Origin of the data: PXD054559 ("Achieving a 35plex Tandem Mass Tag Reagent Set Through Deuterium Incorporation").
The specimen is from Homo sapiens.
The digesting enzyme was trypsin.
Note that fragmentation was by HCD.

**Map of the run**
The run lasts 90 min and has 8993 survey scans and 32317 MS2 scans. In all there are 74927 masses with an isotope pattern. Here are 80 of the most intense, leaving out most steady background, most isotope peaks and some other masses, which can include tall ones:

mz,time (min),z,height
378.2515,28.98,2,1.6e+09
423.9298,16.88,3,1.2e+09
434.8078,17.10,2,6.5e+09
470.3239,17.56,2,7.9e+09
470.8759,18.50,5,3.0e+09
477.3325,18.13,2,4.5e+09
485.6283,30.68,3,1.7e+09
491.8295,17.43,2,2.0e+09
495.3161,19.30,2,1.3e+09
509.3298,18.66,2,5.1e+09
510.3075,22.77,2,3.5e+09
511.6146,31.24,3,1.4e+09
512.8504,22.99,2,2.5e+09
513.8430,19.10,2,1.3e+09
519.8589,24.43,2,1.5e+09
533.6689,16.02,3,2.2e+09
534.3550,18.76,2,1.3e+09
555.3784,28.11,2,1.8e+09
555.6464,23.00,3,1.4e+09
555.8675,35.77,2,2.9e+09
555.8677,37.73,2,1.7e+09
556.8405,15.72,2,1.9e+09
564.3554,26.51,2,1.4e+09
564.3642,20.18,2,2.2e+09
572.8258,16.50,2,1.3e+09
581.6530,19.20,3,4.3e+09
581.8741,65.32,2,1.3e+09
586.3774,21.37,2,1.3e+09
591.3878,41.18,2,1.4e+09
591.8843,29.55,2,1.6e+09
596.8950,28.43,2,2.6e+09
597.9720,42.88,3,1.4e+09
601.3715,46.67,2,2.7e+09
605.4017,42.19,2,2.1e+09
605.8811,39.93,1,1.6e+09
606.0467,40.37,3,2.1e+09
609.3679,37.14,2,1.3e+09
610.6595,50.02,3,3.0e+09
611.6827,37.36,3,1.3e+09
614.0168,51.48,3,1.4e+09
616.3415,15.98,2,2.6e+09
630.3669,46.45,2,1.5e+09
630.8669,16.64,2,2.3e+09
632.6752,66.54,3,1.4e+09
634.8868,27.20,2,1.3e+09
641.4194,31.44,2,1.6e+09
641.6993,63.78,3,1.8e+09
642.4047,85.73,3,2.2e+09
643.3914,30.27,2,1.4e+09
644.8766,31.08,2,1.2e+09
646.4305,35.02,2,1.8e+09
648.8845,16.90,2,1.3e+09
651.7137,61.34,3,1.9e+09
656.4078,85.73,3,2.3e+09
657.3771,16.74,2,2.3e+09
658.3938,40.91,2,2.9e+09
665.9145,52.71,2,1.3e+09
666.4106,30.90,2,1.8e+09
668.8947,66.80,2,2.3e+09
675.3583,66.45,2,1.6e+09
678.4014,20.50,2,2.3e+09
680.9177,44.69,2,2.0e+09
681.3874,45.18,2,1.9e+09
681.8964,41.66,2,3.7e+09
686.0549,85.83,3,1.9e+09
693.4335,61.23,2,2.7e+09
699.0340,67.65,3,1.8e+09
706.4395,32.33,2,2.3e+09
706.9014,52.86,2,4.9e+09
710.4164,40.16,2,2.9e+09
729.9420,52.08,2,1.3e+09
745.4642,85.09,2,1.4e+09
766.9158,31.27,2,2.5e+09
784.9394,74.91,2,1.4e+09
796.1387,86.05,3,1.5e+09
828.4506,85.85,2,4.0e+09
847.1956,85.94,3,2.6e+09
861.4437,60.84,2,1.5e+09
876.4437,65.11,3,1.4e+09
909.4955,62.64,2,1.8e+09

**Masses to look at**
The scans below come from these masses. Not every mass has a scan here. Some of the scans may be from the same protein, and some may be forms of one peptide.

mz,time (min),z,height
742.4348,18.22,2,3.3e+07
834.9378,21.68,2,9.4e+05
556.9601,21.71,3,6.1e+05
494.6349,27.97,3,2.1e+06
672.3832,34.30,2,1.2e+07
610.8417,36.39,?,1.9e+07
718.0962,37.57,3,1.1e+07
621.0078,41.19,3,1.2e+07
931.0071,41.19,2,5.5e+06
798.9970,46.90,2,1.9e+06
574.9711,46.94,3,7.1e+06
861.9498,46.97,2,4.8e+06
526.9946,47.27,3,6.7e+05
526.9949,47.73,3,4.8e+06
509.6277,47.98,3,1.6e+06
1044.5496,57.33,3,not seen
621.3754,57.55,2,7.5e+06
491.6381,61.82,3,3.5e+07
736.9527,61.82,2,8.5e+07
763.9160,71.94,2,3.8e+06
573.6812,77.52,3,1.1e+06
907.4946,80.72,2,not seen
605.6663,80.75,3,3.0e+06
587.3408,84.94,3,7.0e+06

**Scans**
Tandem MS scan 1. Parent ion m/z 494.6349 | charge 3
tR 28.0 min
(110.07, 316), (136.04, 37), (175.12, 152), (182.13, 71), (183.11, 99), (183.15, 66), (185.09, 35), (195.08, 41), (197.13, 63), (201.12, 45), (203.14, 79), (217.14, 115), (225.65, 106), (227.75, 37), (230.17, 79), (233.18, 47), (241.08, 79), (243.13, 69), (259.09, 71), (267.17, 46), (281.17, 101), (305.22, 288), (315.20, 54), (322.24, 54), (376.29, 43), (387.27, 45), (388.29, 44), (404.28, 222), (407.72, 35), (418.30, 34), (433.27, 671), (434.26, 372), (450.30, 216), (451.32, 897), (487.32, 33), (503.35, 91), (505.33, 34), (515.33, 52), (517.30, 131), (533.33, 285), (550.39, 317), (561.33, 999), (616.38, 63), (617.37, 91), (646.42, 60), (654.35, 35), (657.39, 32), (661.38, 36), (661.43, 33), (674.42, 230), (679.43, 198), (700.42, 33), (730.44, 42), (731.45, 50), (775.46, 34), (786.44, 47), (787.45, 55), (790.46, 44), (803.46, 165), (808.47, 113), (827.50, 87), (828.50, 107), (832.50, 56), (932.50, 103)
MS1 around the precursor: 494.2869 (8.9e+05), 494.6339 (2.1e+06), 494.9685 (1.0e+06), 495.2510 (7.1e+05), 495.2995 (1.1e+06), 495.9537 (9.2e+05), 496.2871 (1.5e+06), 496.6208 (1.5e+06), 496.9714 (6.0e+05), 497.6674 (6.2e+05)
Sequences that fit:
1. [TMTpro]-QQLEEVK[TMTpro], 0.99
From: RUN and FYVE domain-containing protein 1 (RUFY1, Q96T51) (or a close relative)
Peak assignments: [(241.08, "int(EE-H2O)"), (243.13, "int(LE)"), (259.09, "int(EE)"), (305.22, "tag ion"), (433.27, "b(1)"), (451.32, "y(1)"), (550.39, "y(2)"), (561.33, "b(2)"), (646.42, "a(3)"), (657.39, "b(3)-NH3"), (661.43, "y(3)-H2O"), (674.42, "b(3)"), (679.43, "y(3)"), (775.46, "a(4)"), (786.44, "b(4)-NH3"), (790.46, "y(4)-H2O"), (803.46, "b(4)"), (808.47, "y(4)"), (932.50, "b(5)")]

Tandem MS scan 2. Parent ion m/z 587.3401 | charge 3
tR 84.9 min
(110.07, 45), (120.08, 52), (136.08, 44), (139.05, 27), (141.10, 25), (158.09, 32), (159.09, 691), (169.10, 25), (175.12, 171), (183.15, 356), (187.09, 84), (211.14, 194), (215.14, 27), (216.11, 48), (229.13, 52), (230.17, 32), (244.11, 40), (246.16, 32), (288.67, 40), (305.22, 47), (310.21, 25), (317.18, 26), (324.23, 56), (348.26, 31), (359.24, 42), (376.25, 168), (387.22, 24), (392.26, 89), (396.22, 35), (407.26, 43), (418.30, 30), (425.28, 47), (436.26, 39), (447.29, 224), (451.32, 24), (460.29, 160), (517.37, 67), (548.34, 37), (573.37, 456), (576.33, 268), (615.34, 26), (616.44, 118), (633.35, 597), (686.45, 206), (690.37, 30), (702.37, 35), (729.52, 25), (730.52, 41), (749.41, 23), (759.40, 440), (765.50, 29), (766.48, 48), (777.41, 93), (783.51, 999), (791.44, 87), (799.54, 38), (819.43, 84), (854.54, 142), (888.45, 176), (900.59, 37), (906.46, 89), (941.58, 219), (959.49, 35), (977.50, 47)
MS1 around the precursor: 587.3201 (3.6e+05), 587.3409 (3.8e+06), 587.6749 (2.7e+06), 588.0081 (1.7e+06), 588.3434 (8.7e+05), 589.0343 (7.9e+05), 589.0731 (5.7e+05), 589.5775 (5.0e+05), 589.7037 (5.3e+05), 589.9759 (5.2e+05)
Sequences that fit:
1. [TMTpro]-AAEGWSAPILTLAR, 0.99
From: RUN and FYVE domain-containing protein 1 (RUFY1, Q96T51)
Peak assignments: [(141.10, "int(AP-CO)"), (158.09, "y(1)-NH3"), (159.09, "imm W"), (169.10, "int(AP)"), (175.12, "y(1)"), (183.15, "int(PI-CO)"), (211.14, "int(PI)"), (215.14, "int(LT)"), (216.11, "int(GW-CO)"), (229.13, "y(2)-NH3"), (244.11, "int(GW)"), (246.16, "y(2)"), (305.22, "tag ion"), (324.23, "int(PIL)"), (348.26, "a(1)"), (359.24, "y(3)"), (376.25, "b(1)"), (392.26, "y(7)++"), (425.28, "int(PILT)"), (447.29, "b(2)"), (460.29, "y(4)"), (548.34, "a(3)"), (573.37, "y(5)"), (576.33, "b(3)"), (615.34, "b(4)-H2O"), (633.35, "b(4)"), (686.45, "y(6)"), (765.50, "y(7)-H2O"), (766.48, "y(7)-NH3"), (783.51, "y(7)"), (791.44, "a(5)"), (819.43, "b(5)"), (854.54, "y(8)"), (888.45, "b(6)-H2O"), (906.46, "b(6)"), (941.58, "y(9)"), (959.49, "b(7)-H2O"), (977.50, "b(7)")]

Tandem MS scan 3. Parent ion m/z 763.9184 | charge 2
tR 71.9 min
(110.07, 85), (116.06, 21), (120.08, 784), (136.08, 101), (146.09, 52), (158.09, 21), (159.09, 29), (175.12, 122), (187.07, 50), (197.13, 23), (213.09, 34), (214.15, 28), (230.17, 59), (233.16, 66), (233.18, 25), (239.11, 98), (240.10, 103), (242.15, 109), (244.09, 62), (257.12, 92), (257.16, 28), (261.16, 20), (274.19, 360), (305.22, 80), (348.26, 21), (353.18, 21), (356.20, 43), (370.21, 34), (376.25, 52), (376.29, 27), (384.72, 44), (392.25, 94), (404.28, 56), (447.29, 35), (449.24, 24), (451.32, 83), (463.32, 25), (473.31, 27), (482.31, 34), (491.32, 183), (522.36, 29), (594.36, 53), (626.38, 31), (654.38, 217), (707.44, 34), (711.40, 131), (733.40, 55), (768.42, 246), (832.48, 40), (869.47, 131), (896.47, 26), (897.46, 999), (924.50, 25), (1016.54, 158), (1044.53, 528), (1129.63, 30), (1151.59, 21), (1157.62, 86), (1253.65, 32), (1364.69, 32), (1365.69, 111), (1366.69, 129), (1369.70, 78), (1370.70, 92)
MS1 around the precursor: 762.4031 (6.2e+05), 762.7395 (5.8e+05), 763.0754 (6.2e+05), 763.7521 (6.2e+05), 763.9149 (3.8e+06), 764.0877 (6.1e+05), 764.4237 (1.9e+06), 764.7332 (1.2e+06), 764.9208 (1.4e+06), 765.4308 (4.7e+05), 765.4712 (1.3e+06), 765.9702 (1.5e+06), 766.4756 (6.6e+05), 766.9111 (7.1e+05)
Sequences that fit:
1. [TMTpro]-AAFLGC[Carbamidomethyl]LTDVR, 0.99
From: Vacuolar protein sorting-associated protein 51 homolog (VPS51, Q9UID3)
Peak assignments: [(120.08, "imm F"), (158.09, "y(1)-NH3"), (175.12, "y(1)"), (257.16, "y(2)-NH3"), (274.19, "y(2)"), (305.22, "tag ion"), (348.26, "a(1)"), (376.25, "b(1)"), (447.29, "b(2)"), (594.36, "b(3)"), (707.44, "b(4)"), (924.50, "b(6)"), (1151.59, "y(10)"), (1253.65, "b(9)")]

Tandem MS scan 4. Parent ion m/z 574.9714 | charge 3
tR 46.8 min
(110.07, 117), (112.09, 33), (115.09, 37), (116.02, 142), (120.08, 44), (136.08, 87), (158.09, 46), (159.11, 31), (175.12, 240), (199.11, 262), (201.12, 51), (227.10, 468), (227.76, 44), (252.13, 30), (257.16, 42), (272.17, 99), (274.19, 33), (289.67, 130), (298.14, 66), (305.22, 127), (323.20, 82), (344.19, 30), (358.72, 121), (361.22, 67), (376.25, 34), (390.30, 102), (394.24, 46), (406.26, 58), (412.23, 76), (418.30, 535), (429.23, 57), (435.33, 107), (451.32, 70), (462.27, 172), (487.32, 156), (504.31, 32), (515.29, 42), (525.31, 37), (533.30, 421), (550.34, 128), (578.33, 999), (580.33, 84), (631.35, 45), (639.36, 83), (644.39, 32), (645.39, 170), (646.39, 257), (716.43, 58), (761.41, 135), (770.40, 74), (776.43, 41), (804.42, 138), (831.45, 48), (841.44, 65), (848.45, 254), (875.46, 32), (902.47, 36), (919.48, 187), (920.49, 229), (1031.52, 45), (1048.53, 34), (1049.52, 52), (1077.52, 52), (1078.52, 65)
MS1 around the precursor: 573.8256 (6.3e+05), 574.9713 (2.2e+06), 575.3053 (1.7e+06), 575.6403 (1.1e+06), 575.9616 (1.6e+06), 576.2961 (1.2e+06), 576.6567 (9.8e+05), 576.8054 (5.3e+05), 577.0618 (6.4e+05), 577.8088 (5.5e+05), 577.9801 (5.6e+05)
Sequences that fit:
1. [TMTpro]-LC[Carbamidomethyl]PEASDIATSVR, 0.99
From: RUN and FYVE domain-containing protein 1 (RUFY1, Q96T51)
Peak assignments: [(112.09, "imm R-NH3"), (158.09, "y(1)-NH3"), (175.12, "y(1)"), (199.11, "int(PE-CO)"), (227.10, "int(PE)"), (257.16, "y(2)-NH3"), (274.19, "y(2)"), (298.14, "int(PEA)"), (305.22, "tag ion"), (344.19, "y(3)-NH3"), (361.22, "y(3)"), (390.30, "a(1)"), (418.30, "b(1)"), (462.27, "y(4)"), (515.29, "y(5)-H2O"), (533.30, "y(5)"), (550.34, "a(2)"), (578.33, "b(2)"), (646.39, "y(6)"), (761.41, "y(7)"), (776.43, "a(4)"), (804.42, "b(4)"), (848.45, "y(8)"), (875.46, "b(5)"), (919.48, "y(9)"), (1048.53, "y(10)"), (1049.52, "a(7)"), (1077.52, "b(7)"), (1078.52, "b(7) iso1")]

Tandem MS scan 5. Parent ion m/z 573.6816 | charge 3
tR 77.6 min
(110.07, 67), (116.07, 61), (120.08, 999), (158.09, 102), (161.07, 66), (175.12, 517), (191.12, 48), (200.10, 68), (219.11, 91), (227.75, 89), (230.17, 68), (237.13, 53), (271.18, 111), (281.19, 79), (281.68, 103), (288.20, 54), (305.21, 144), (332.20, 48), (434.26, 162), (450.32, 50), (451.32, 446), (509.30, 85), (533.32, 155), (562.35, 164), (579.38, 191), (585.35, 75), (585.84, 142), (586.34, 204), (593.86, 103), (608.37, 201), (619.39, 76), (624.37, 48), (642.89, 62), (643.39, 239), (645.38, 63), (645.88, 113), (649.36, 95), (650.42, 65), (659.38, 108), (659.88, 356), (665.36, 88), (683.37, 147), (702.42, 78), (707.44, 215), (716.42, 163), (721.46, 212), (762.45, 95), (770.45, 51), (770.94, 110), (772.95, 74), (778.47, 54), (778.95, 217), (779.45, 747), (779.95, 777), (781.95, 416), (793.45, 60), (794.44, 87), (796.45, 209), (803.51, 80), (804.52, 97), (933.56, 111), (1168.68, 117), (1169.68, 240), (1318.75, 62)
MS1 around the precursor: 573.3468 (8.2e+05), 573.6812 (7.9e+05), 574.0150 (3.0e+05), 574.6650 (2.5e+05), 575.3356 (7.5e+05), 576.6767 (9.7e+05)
Sequences that fit:
1. [TMTpro]-EVPREALAFIIR as its M+1 isotope, 0.99
From: Pescadillo homolog (PES1, O00541)
Peak assignments: [(120.08, "imm F"), (158.09, "y(1)-NH3"), (175.12, "y(1)"), (271.18, "y(2)-NH3"), (288.20, "y(2)"), (305.21, "tag ion"), (332.20, "int(LAF)"), (434.26, "b(1)"), (533.32, "b(2)"), (585.84, "b(8)++"), (586.34, "b(8)++ iso1"), (619.39, "y(5)"), (642.89, "y(11)++"), (643.39, "y(11)++ iso1"), (659.38, "b(9)++"), (659.88, "b(9)++ iso1"), (803.51, "y(7)"), (804.52, "y(7) iso1"), (1168.68, "y(10)-NH3"), (1169.68, "y(10)-NH3 iso1")]

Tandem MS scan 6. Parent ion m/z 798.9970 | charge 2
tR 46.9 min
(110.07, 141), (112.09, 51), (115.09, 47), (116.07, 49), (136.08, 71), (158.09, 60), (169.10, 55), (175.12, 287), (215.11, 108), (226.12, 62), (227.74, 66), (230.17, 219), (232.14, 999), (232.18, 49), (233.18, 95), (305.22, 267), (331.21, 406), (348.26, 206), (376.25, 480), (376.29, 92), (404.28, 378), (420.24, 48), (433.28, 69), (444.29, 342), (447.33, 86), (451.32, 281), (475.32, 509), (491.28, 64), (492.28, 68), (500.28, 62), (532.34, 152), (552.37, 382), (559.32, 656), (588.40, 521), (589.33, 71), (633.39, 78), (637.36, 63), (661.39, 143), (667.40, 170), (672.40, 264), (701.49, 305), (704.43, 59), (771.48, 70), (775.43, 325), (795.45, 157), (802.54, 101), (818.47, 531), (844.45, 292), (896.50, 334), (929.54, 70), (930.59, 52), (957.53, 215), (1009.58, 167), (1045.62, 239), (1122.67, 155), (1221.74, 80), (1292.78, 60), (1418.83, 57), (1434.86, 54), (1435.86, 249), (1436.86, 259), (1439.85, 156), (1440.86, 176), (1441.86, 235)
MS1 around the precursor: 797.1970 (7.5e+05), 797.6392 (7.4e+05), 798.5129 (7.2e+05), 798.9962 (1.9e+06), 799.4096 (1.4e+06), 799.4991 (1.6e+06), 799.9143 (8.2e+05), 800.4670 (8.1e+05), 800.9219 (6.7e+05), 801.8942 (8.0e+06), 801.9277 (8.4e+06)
Sequences that fit:
1. [TMTpro]-AVLLTQDTK[TMTpro], 0.99
From: tRNA (guanine(6)-N(2))-methyltransferase THUMP3 (THUMPD3, Q9BV44)
Peak assignments: [(305.22, "tag ion"), (348.26, "a(1)"), (376.25, "b(1)"), (447.33, "a(2)"), (451.32, "y(1)"), (475.32, "b(2)"), (552.37, "y(2)"), (588.40, "b(3)"), (667.40, "y(3)"), (701.49, "b(4)"), (795.45, "y(4)"), (802.54, "b(5)"), (896.50, "y(5)"), (930.59, "b(6)"), (1009.58, "y(6)"), (1045.62, "b(7)"), (1122.67, "y(7)"), (1221.74, "y(8)")]

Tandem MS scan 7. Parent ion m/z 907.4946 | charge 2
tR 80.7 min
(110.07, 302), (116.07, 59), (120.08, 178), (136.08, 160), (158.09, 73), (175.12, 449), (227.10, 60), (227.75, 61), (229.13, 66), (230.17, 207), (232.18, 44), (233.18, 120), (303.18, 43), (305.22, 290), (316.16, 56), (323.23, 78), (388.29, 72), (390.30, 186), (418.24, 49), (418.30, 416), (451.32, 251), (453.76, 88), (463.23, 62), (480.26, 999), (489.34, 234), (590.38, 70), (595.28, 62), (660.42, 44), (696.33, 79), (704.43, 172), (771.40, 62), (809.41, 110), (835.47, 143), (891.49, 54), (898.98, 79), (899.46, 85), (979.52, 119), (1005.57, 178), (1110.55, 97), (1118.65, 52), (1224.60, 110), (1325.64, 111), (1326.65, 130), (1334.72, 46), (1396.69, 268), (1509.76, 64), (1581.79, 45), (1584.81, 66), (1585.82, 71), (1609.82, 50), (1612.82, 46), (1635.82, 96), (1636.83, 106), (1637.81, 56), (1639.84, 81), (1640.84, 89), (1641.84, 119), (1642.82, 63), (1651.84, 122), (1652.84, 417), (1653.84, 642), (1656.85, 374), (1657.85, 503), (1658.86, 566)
Sequences that fit:
1. [TMTpro]-LATNMAVITDFSAR, 0.99
From: Vacuolar protein sorting-associated protein 51 homolog (VPS51, Q9UID3)
Peak assignments: [(120.08, "imm F"), (158.09, "y(1)-NH3"), (175.12, "y(1)"), (229.13, "y(2)-NH3"), (305.22, "tag ion"), (316.16, "y(3)-NH3"), (390.30, "a(1)"), (418.30, "b(1)"), (463.23, "y(4)-NH3"), (480.26, "y(4)"), (489.34, "b(2)"), (590.38, "b(3)"), (595.28, "y(5)"), (696.33, "y(6)"), (704.43, "b(4)"), (809.41, "y(7)"), (835.47, "b(5)"), (898.98, "parent-NH3++"), (979.52, "y(9)"), (1005.57, "b(7)"), (1110.55, "y(10)"), (1118.65, "b(8)"), (1224.60, "y(11)"), (1325.64, "y(12)"), (1326.65, "y(12) iso1"), (1334.72, "b(10)"), (1396.69, "y(13)")]

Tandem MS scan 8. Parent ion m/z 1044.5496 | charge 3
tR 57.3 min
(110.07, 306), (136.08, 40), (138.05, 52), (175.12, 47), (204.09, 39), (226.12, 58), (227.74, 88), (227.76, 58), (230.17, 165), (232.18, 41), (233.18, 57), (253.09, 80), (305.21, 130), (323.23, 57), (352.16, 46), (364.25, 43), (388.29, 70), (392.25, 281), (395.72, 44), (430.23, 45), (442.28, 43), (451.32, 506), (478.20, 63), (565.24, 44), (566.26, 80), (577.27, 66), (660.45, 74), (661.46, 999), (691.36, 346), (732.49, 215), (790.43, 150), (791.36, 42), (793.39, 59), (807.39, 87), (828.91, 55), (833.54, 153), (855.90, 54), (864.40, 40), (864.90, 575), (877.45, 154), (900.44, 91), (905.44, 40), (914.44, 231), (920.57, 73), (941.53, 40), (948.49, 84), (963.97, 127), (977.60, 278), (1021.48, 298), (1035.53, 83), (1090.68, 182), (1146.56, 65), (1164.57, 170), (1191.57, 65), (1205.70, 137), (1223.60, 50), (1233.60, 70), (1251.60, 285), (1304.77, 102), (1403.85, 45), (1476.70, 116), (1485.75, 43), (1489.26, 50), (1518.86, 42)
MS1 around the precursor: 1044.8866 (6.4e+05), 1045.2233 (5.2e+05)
Sequences that fit:
1. [TMTpro]-SPSDVSASESPQHDVVDLGSTAPLK[TMTpro], 0.99
From: Transmembrane protein 102 (TMEM102, Q8N9M5)
Peak assignments: [(110.07, "imm H"), (226.12, "int(PQ)"), (253.09, "int(HD)"), (305.21, "tag ion"), (352.16, "int(HDV)"), (364.25, "a(1)"), (392.25, "b(1)"), (451.32, "y(1)"), (478.20, "int(PQHD)"), (577.27, "int(PQHDV)"), (661.46, "y(3)"), (691.36, "b(4)"), (732.49, "y(4)"), (790.43, "b(5)"), (807.39, "b(13)++"), (833.54, "y(5)"), (855.90, "b(14)-H2O++"), (864.90, "b(14)++"), (877.45, "b(6)"), (905.44, "b(15)-H2O++"), (914.44, "b(15)++"), (920.57, "y(6)"), (948.49, "b(7)"), (963.97, "b(16)++"), (977.60, "y(7)"), (1021.48, "b(17)++"), (1035.53, "b(8)"), (1090.68, "y(8)"), (1146.56, "b(9)-H2O"), (1164.57, "b(9)"), (1191.57, "b(21)-H2O++"), (1205.70, "y(9)"), (1223.60, "a(10)"), (1233.60, "b(10)-H2O"), (1251.60, "b(10)"), (1304.77, "y(10)"), (1403.85, "y(11)"), (1476.70, "b(12)"), (1518.86, "y(12)")]

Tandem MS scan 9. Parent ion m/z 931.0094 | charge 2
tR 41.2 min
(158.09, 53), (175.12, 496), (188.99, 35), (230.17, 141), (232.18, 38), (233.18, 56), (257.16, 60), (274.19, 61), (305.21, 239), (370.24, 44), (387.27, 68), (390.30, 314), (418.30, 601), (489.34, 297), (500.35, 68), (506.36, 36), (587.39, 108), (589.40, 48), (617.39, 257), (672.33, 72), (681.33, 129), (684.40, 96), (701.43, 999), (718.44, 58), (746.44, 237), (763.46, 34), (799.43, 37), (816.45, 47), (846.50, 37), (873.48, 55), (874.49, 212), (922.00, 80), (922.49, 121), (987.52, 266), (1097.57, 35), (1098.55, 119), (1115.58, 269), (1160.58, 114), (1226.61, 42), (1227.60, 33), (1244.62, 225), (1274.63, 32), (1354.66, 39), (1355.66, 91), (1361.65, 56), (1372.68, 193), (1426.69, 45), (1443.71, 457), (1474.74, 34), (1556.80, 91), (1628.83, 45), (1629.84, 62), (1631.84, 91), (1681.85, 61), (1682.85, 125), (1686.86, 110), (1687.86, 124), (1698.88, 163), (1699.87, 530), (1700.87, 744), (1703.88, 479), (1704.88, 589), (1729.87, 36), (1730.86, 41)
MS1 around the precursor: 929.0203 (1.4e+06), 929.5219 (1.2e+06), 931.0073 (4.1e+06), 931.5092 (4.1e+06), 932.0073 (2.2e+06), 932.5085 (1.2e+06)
Sequences that fit:
1. [TMTpro]-LAQEQGGGDNSLLVR, 0.99
From: Vacuolar protein sorting-associated protein 51 homolog (VPS51, Q9UID3)
Peak assignments: [(158.09, "y(1)-NH3"), (175.12, "y(1)"), (257.16, "y(2)-NH3"), (274.19, "y(2)"), (305.21, "tag ion"), (370.24, "y(3)-NH3"), (387.27, "y(3)"), (390.30, "a(1)"), (418.30, "b(1)"), (489.34, "b(2)"), (500.35, "y(4)"), (587.39, "y(5)"), (589.40, "a(3)"), (617.39, "b(3)"), (684.40, "y(6)-NH3"), (701.43, "y(6)"), (718.44, "a(4)"), (746.44, "b(4)"), (799.43, "y(7)-NH3"), (816.45, "y(7)"), (846.50, "a(5)"), (873.48, "y(8)"), (874.49, "b(5)"), (922.00, "parent-H2O++"), (922.49, "parent-NH3++"), (987.52, "y(10)"), (1097.57, "y(11)-H2O"), (1098.55, "y(11)-NH3"), (1115.58, "y(11)"), (1160.58, "b(9)"), (1226.61, "y(12)-H2O"), (1227.60, "y(12)-NH3"), (1244.62, "y(12)"), (1274.63, "b(10)"), (1354.66, "y(13)-H2O"), (1355.66, "y(13)-NH3"), (1361.65, "b(11)"), (1372.68, "y(13)"), (1426.69, "y(14)-NH3"), (1443.71, "y(14)"), (1474.74, "b(12)")]

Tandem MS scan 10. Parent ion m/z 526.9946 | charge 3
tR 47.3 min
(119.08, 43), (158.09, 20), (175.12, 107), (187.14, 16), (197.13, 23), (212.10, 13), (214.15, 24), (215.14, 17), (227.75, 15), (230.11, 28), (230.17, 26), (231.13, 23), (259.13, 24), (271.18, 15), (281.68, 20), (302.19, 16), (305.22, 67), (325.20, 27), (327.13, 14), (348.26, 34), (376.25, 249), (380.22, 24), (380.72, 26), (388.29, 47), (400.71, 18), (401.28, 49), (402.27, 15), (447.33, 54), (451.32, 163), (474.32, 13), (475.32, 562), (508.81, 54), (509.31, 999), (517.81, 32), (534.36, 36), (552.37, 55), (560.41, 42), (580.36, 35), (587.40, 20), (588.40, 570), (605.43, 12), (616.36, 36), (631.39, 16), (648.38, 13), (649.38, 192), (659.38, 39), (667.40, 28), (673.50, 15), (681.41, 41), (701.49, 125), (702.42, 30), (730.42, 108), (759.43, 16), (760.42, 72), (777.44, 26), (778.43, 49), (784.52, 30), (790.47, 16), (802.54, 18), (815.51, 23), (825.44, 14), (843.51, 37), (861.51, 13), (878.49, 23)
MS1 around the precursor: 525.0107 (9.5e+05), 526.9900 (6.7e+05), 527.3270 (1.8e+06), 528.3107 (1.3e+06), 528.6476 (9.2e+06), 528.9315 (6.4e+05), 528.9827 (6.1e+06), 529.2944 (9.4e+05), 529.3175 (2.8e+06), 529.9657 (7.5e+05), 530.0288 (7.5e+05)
Compared with scan 6, this peptide measures about 18.02 Da lighter. Shared peaks include scan 6's b(1), b(2), b(3), b(4), b(5), y(1) and y(2). Moved by the same mass: scan 6's y(3) to 649.38, y(4) to 777.44, y(5) to 878.49.
Sequences that fit:
1. [TMTpro]-AVLLTQD[Dehydrated]TK[TMTpro], 0.80
2. [TMTpro]-AVLLTQDT[Dehydrated]K[TMTpro], 0.05
Localization is not certain.
From: tRNA (guanine(6)-N(2))-methyltransferase THUMP3 (THUMPD3, Q9BV44)
Peak assignments for the leading candidate: [(187.14, "int(LT-CO)"), (197.13, "int(LT-H2O)"), (212.10, "int(TQ-H2O)"), (215.14, "int(LT)"), (230.11, "int(TQ)"), (305.22, "tag ion"), (325.20, "y(3)++"), (327.13, "int(TQD[Dehydrated])"), (348.26, "a(1)"), (376.25, "b(1)"), (380.22, "y(4)-H2O++"), (380.72, "y(4)-NH3++"), (447.33, "a(2)"), (451.32, "y(1)"), (475.32, "b(2)"), (534.36, "y(2)-H2O"), (552.37, "y(2)"), (560.41, "a(3)"), (588.40, "b(3)"), (649.38, "y(3)"), (673.50, "a(4)"), (701.49, "b(4)"), (759.43, "y(4)-H2O"), (760.42, "y(4)-NH3"), (777.44, "y(4)"), (784.52, "b(5)-H2O"), (802.54, "b(5)"), (878.49, "y(5)")]

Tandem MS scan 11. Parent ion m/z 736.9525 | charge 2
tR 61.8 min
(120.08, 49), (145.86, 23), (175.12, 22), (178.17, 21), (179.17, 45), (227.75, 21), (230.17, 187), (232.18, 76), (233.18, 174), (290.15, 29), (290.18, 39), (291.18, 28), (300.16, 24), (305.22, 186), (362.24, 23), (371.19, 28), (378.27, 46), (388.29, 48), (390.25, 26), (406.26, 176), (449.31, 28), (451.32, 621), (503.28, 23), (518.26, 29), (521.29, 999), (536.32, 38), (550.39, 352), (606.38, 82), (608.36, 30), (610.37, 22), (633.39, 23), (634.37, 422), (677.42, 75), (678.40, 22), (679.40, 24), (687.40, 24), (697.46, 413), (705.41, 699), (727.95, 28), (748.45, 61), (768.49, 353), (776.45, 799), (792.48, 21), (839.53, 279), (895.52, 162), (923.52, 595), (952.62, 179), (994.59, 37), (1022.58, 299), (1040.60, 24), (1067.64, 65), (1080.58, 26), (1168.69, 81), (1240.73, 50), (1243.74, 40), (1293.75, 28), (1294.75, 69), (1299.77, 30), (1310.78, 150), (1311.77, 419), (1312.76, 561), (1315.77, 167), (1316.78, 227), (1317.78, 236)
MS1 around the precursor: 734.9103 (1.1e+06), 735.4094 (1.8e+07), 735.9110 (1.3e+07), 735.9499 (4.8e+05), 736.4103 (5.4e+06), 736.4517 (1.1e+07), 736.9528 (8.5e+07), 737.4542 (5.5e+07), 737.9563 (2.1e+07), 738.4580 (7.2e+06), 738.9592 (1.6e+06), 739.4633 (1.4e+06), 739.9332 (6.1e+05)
Sequences that fit:
1. [TMTpro]-TDIAAFVK[TMTpro], 0.99
From: Dual specificity mitogen-activated protein kinase kinase 3 (MAP2K3, P46734)
Peak assignments: [(120.08, "imm F"), (290.15, "int(AAF)"), (300.16, "int(DIA)"), (305.22, "tag ion"), (371.19, "int(DIAA)"), (378.27, "a(1)"), (406.26, "b(1)"), (451.32, "y(1)"), (503.28, "b(2)-H2O"), (521.29, "b(2)"), (550.39, "y(2)"), (606.38, "a(3)"), (634.37, "b(3)"), (677.42, "a(4)"), (687.40, "b(4)-H2O"), (697.46, "y(3)"), (705.41, "b(4)"), (727.95, "parent-H2O++"), (748.45, "a(5)"), (768.49, "y(4)"), (776.45, "b(5)"), (839.53, "y(5)"), (895.52, "a(6)"), (923.52, "b(6)"), (952.62, "y(6)"), (994.59, "a(7)"), (1022.58, "b(7)"), (1067.64, "y(7)")]

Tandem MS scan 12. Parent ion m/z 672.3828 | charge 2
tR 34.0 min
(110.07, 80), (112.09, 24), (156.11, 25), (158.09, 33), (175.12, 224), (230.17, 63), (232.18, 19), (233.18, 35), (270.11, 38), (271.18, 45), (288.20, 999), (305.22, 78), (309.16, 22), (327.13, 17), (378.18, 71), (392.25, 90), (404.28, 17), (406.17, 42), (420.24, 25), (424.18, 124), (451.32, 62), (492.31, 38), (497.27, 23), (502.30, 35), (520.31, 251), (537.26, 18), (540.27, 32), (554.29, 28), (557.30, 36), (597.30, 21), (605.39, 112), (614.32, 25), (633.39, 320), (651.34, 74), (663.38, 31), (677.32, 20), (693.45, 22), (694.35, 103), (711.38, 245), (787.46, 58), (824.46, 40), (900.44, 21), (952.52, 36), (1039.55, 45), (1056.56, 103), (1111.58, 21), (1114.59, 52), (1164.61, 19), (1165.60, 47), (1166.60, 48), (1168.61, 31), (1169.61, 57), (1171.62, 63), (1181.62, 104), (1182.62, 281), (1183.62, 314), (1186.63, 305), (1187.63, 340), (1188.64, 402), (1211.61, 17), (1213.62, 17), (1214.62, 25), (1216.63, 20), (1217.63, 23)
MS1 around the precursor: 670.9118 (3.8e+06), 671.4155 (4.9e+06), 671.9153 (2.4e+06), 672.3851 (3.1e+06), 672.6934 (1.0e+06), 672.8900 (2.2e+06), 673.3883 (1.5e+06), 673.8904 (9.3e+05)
Sequences that fit:
1. [TMTpro]-SQLPGPGDLR, 0.99
From: RUN and FYVE domain-containing protein 1 (RUFY1, Q96T51)
Peak assignments: [(112.09, "imm R-NH3"), (158.09, "y(1)-NH3"), (175.12, "y(1)"), (270.11, "int(PGD)"), (271.18, "y(2)-NH3"), (288.20, "y(2)"), (305.22, "tag ion"), (309.16, "int(PGPG)"), (327.13, "int(GPGD)"), (392.25, "b(1)"), (424.18, "int(PGPGD)"), (492.31, "a(2)"), (502.30, "b(2)-H2O"), (520.31, "b(2)"), (537.26, "int(PGPGDL)"), (540.27, "y(5)-NH3"), (557.30, "y(5)"), (597.30, "y(6)-NH3"), (605.39, "a(3)"), (614.32, "y(6)"), (633.39, "b(3)"), (663.38, "parent-H2O++"), (694.35, "y(7)-NH3"), (711.38, "y(7)"), (787.46, "b(5)"), (824.46, "y(8)"), (952.52, "y(9)"), (1039.55, "b(8)-NH3"), (1056.56, "b(8)")]

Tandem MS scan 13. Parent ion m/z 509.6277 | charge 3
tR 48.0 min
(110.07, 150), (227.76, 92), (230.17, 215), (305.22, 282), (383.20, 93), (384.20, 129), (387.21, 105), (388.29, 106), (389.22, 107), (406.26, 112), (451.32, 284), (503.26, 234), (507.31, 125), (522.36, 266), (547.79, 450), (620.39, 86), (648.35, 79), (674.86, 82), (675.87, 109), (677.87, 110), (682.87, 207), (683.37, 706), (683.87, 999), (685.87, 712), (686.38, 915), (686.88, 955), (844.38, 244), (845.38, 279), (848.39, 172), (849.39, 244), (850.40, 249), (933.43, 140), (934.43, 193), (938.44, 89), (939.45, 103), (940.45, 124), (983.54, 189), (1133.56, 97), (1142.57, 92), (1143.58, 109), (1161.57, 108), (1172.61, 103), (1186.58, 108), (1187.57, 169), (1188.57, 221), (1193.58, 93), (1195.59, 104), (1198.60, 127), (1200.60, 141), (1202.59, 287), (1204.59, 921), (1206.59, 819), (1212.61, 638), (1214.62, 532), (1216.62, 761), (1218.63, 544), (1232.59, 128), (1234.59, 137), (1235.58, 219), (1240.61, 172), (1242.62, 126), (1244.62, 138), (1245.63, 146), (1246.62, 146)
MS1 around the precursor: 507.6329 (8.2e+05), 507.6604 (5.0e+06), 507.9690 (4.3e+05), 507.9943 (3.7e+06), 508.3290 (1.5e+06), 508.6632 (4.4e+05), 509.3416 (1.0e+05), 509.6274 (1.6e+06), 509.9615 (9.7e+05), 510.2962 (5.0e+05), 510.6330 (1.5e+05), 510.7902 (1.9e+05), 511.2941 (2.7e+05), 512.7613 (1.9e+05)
Sequences that fit:
1. [TMTpro]-TTIFTDAK[TMTpro], carrying a sodium ion in place of a proton (+21.982 Da) at an undetermined site, 0.40
From: Elongin-B (ELOB, Q15370), if the peptide is right
Peak assignments: [(305.22, "tag ion"), (406.26, "b(1)"), (451.32, "y(1)"), (507.31, "b(2)"), (522.36, "y(2)"), (620.39, "b(3)")]

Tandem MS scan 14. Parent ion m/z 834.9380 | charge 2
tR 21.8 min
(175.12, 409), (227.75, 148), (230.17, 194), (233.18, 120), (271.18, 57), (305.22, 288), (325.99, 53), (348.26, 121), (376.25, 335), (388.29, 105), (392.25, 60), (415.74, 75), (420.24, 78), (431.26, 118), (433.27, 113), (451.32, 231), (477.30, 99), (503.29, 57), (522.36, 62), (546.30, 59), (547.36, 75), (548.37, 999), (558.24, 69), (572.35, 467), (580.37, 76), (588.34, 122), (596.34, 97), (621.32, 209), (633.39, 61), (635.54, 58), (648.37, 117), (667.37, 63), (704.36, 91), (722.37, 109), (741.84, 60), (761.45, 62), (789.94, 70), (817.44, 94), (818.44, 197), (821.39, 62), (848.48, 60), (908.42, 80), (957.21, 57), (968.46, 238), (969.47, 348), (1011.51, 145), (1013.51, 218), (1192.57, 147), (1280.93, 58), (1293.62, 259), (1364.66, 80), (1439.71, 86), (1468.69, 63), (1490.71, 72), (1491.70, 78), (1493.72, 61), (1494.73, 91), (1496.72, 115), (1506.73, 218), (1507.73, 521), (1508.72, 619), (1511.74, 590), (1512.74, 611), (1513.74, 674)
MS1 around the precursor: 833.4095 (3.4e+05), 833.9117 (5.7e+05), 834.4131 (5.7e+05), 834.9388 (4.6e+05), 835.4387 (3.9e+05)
Sequences that fit:
1. [TMTpro]-ATGNLSASC[Carbamidomethyl]GSALR, 0.99
From: RUN and FYVE domain-containing protein 1 (RUFY1, Q96T51)
Peak assignments: [(175.12, "y(1)"), (271.18, "y(2)-NH3"), (305.22, "tag ion"), (348.26, "a(1)"), (376.25, "b(1)"), (477.30, "b(2)"), (503.29, "y(5)"), (648.37, "b(4)"), (761.45, "b(5)"), (821.39, "y(8)"), (848.48, "b(6)"), (908.42, "y(9)"), (1192.57, "y(12)"), (1293.62, "y(13)")]

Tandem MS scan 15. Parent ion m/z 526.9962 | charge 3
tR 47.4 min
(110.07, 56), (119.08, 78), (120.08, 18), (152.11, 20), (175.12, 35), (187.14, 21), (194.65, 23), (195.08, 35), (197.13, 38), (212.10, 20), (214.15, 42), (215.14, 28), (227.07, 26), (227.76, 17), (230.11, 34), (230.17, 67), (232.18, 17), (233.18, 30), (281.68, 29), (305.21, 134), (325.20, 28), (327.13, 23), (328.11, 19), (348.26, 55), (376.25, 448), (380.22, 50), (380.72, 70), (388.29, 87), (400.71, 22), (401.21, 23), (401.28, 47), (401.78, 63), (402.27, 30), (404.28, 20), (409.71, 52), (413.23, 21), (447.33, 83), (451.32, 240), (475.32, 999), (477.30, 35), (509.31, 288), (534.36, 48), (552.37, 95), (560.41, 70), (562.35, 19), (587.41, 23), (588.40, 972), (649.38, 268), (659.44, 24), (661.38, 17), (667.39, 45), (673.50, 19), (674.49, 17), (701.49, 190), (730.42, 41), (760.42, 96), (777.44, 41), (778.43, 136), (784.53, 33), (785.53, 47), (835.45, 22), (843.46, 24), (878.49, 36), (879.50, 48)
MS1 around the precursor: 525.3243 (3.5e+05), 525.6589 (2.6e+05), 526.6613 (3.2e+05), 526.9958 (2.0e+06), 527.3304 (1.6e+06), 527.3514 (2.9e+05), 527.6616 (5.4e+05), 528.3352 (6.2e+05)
Compared with scan 6, the neutral mass is about 18.01 Da lighter. Recurring here: that scan's b(1), b(2), b(3), b(4), y(1), y(2) and y(3). Moved by the same mass: scan 6's b(5) to 784.53, y(5) to 878.49.
Sequences that fit:
1. [TMTpro]-AVLLT[Dehydrated]QDTK[TMTpro], 0.55
2. [TMTpro]-AVLLTQD[Dehydrated]TK[TMTpro], 0.25
3. [TMTpro]-AVLLTQDT[Dehydrated]K[TMTpro], 0.10
Localization is not certain.
From: tRNA (guanine(6)-N(2))-methyltransferase THUMP3 (THUMPD3, Q9BV44)
Peak assignments for the leading candidate: [(197.13, "int(LT[Dehydrated])"), (212.10, "int(T[Dehydrated]Q)"), (305.21, "tag ion"), (325.20, "y(3)-H2O++"), (327.13, "int(T[Dehydrated]QD)"), (348.26, "a(1)"), (376.25, "b(1)"), (447.33, "a(2)"), (451.32, "y(1)"), (475.32, "b(2)"), (534.36, "y(2)-H2O"), (552.37, "y(2)"), (560.41, "a(3)"), (588.40, "b(3)"), (649.38, "y(3)-H2O"), (667.39, "y(3)"), (701.49, "b(4)"), (777.44, "y(4)-H2O"), (778.43, "y(4)-NH3"), (784.53, "b(5)"), (878.49, "y(5)")]

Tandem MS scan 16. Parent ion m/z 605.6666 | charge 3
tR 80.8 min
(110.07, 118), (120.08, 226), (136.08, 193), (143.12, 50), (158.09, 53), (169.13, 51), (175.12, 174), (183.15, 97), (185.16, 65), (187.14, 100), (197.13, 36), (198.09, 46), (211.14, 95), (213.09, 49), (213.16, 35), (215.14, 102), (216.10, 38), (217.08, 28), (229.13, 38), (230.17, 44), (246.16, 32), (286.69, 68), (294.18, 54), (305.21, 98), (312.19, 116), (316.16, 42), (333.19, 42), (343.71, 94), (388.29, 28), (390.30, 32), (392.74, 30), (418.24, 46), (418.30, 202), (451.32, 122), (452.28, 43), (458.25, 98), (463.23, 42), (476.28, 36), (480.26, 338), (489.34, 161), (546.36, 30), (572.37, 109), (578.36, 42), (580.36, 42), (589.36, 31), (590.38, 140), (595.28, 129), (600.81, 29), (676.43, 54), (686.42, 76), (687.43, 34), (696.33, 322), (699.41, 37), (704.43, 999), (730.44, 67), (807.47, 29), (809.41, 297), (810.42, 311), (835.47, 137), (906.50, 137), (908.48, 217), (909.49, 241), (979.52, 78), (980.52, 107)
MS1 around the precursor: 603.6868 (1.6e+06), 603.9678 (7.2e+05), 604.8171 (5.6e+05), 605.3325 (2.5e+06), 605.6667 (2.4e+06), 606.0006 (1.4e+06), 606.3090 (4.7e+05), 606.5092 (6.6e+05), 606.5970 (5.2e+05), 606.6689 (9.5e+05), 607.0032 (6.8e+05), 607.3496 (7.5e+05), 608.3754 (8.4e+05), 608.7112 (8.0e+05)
Sequences that fit:
1. [TMTpro]-LATNMAVITDFSAR as its M+1 isotope, 0.99
From: Vacuolar protein sorting-associated protein 51 homolog (VPS51, Q9UID3)
Peak assignments: [(120.08, "imm F"), (158.09, "y(1)-NH3"), (175.12, "y(1)"), (185.16, "int(VI-CO)"), (187.14, "int(IT-CO)"), (197.13, "int(IT-H2O)"), (198.09, "int(TN-H2O)"), (213.16, "int(VI)"), (215.14, "int(IT)"), (216.10, "int(TN)"), (217.08, "int(TD)"), (229.13, "y(2)-NH3"), (246.16, "y(2)"), (305.21, "tag ion"), (316.16, "y(3)-NH3"), (333.19, "y(3)"), (390.30, "a(1)"), (418.30, "b(1)"), (463.23, "y(4)-NH3"), (480.26, "y(4)"), (489.34, "b(2)"), (572.37, "b(3)-H2O"), (590.38, "b(3)"), (595.28, "y(5)"), (676.43, "a(4)"), (686.42, "b(4)-H2O"), (696.33, "y(6)"), (704.43, "b(4)"), (807.47, "a(5)"), (809.41, "y(7)"), (810.42, "y(7) iso1"), (835.47, "b(5)"), (906.50, "b(6)"), (908.48, "y(8)"), (909.49, "y(8) iso1"), (979.52, "y(9)"), (980.52, "y(9) iso1")]

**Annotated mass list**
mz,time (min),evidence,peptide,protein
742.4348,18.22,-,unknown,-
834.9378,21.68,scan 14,[TMTpro]-ATGNLSASC[Carbamidomethyl]GSALR,RUFY1
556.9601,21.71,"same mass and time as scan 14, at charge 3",[TMTpro]-ATGNLSASC[Carbamidomethyl]GSALR,RUFY1
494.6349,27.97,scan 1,[TMTpro]-QQLEEVK[TMTpro],RUFY1 (or a close relative)
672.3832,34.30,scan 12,[TMTpro]-SQLPGPGDLR,RUFY1
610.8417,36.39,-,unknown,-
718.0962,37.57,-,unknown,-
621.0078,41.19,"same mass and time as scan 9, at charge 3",[TMTpro]-LAQEQGGGDNSLLVR,VPS51
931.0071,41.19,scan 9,[TMTpro]-LAQEQGGGDNSLLVR,VPS51
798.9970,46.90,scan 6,[TMTpro]-AVLLTQDTK[TMTpro],THUMPD3
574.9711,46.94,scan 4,[TMTpro]-LC[Carbamidomethyl]PEASDIATSVR,RUFY1
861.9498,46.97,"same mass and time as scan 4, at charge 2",[TMTpro]-LC[Carbamidomethyl]PEASDIATSVR,RUFY1
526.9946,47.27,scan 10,[TMTpro]-AVLLTQD[Dehydrated]TK[TMTpro] (site uncertain),THUMPD3
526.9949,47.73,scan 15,[TMTpro]-AVLLT[Dehydrated]QDTK[TMTpro] (site uncertain),THUMPD3
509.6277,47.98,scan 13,[TMTpro]-TTIFTDAK[TMTpro] + a sodium ion in place of a proton (+21.982 Da) (site open) (only a guess),"ELOB, if the peptide is right"
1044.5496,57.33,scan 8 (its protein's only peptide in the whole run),[TMTpro]-SPSDVSASESPQHDVVDLGSTAPLK[TMTpro],TMEM102 (rests on one peptide)
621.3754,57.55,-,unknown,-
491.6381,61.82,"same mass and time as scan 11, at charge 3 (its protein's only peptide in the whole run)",[TMTpro]-TDIAAFVK[TMTpro],MAP2K3 (rests on one peptide)
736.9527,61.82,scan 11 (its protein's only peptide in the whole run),[TMTpro]-TDIAAFVK[TMTpro],MAP2K3 (rests on one peptide)
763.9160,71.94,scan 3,[TMTpro]-AAFLGC[Carbamidomethyl]LTDVR,VPS51
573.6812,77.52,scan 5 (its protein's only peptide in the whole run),[TMTpro]-EVPREALAFIIR as its M+1 isotope,PES1 (rests on one peptide)
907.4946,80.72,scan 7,[TMTpro]-LATNMAVITDFSAR,VPS51
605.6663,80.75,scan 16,[TMTpro]-LATNMAVITDFSAR as its M+1 isotope,VPS51
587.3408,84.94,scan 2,[TMTpro]-AAEGWSAPILTLAR,RUFY1

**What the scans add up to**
- Scans 1, 2, 4, 12 and 14: 5 peptides of RUN and FYVE domain-containing protein 1 (RUFY1, Q96T51). These scans cover residues 42-51, 58-71, 73-86, 183-195 and 454-460 of its 708 residues. 1 of the peptides could also come from a close relative.
- Scans 3, 7, 9 and 16: 3 peptides of Vacuolar protein sorting-associated protein 51 homolog (VPS51, Q9UID3). These scans cover residues 139-152, 356-370 and 416-426 of its 782 residues.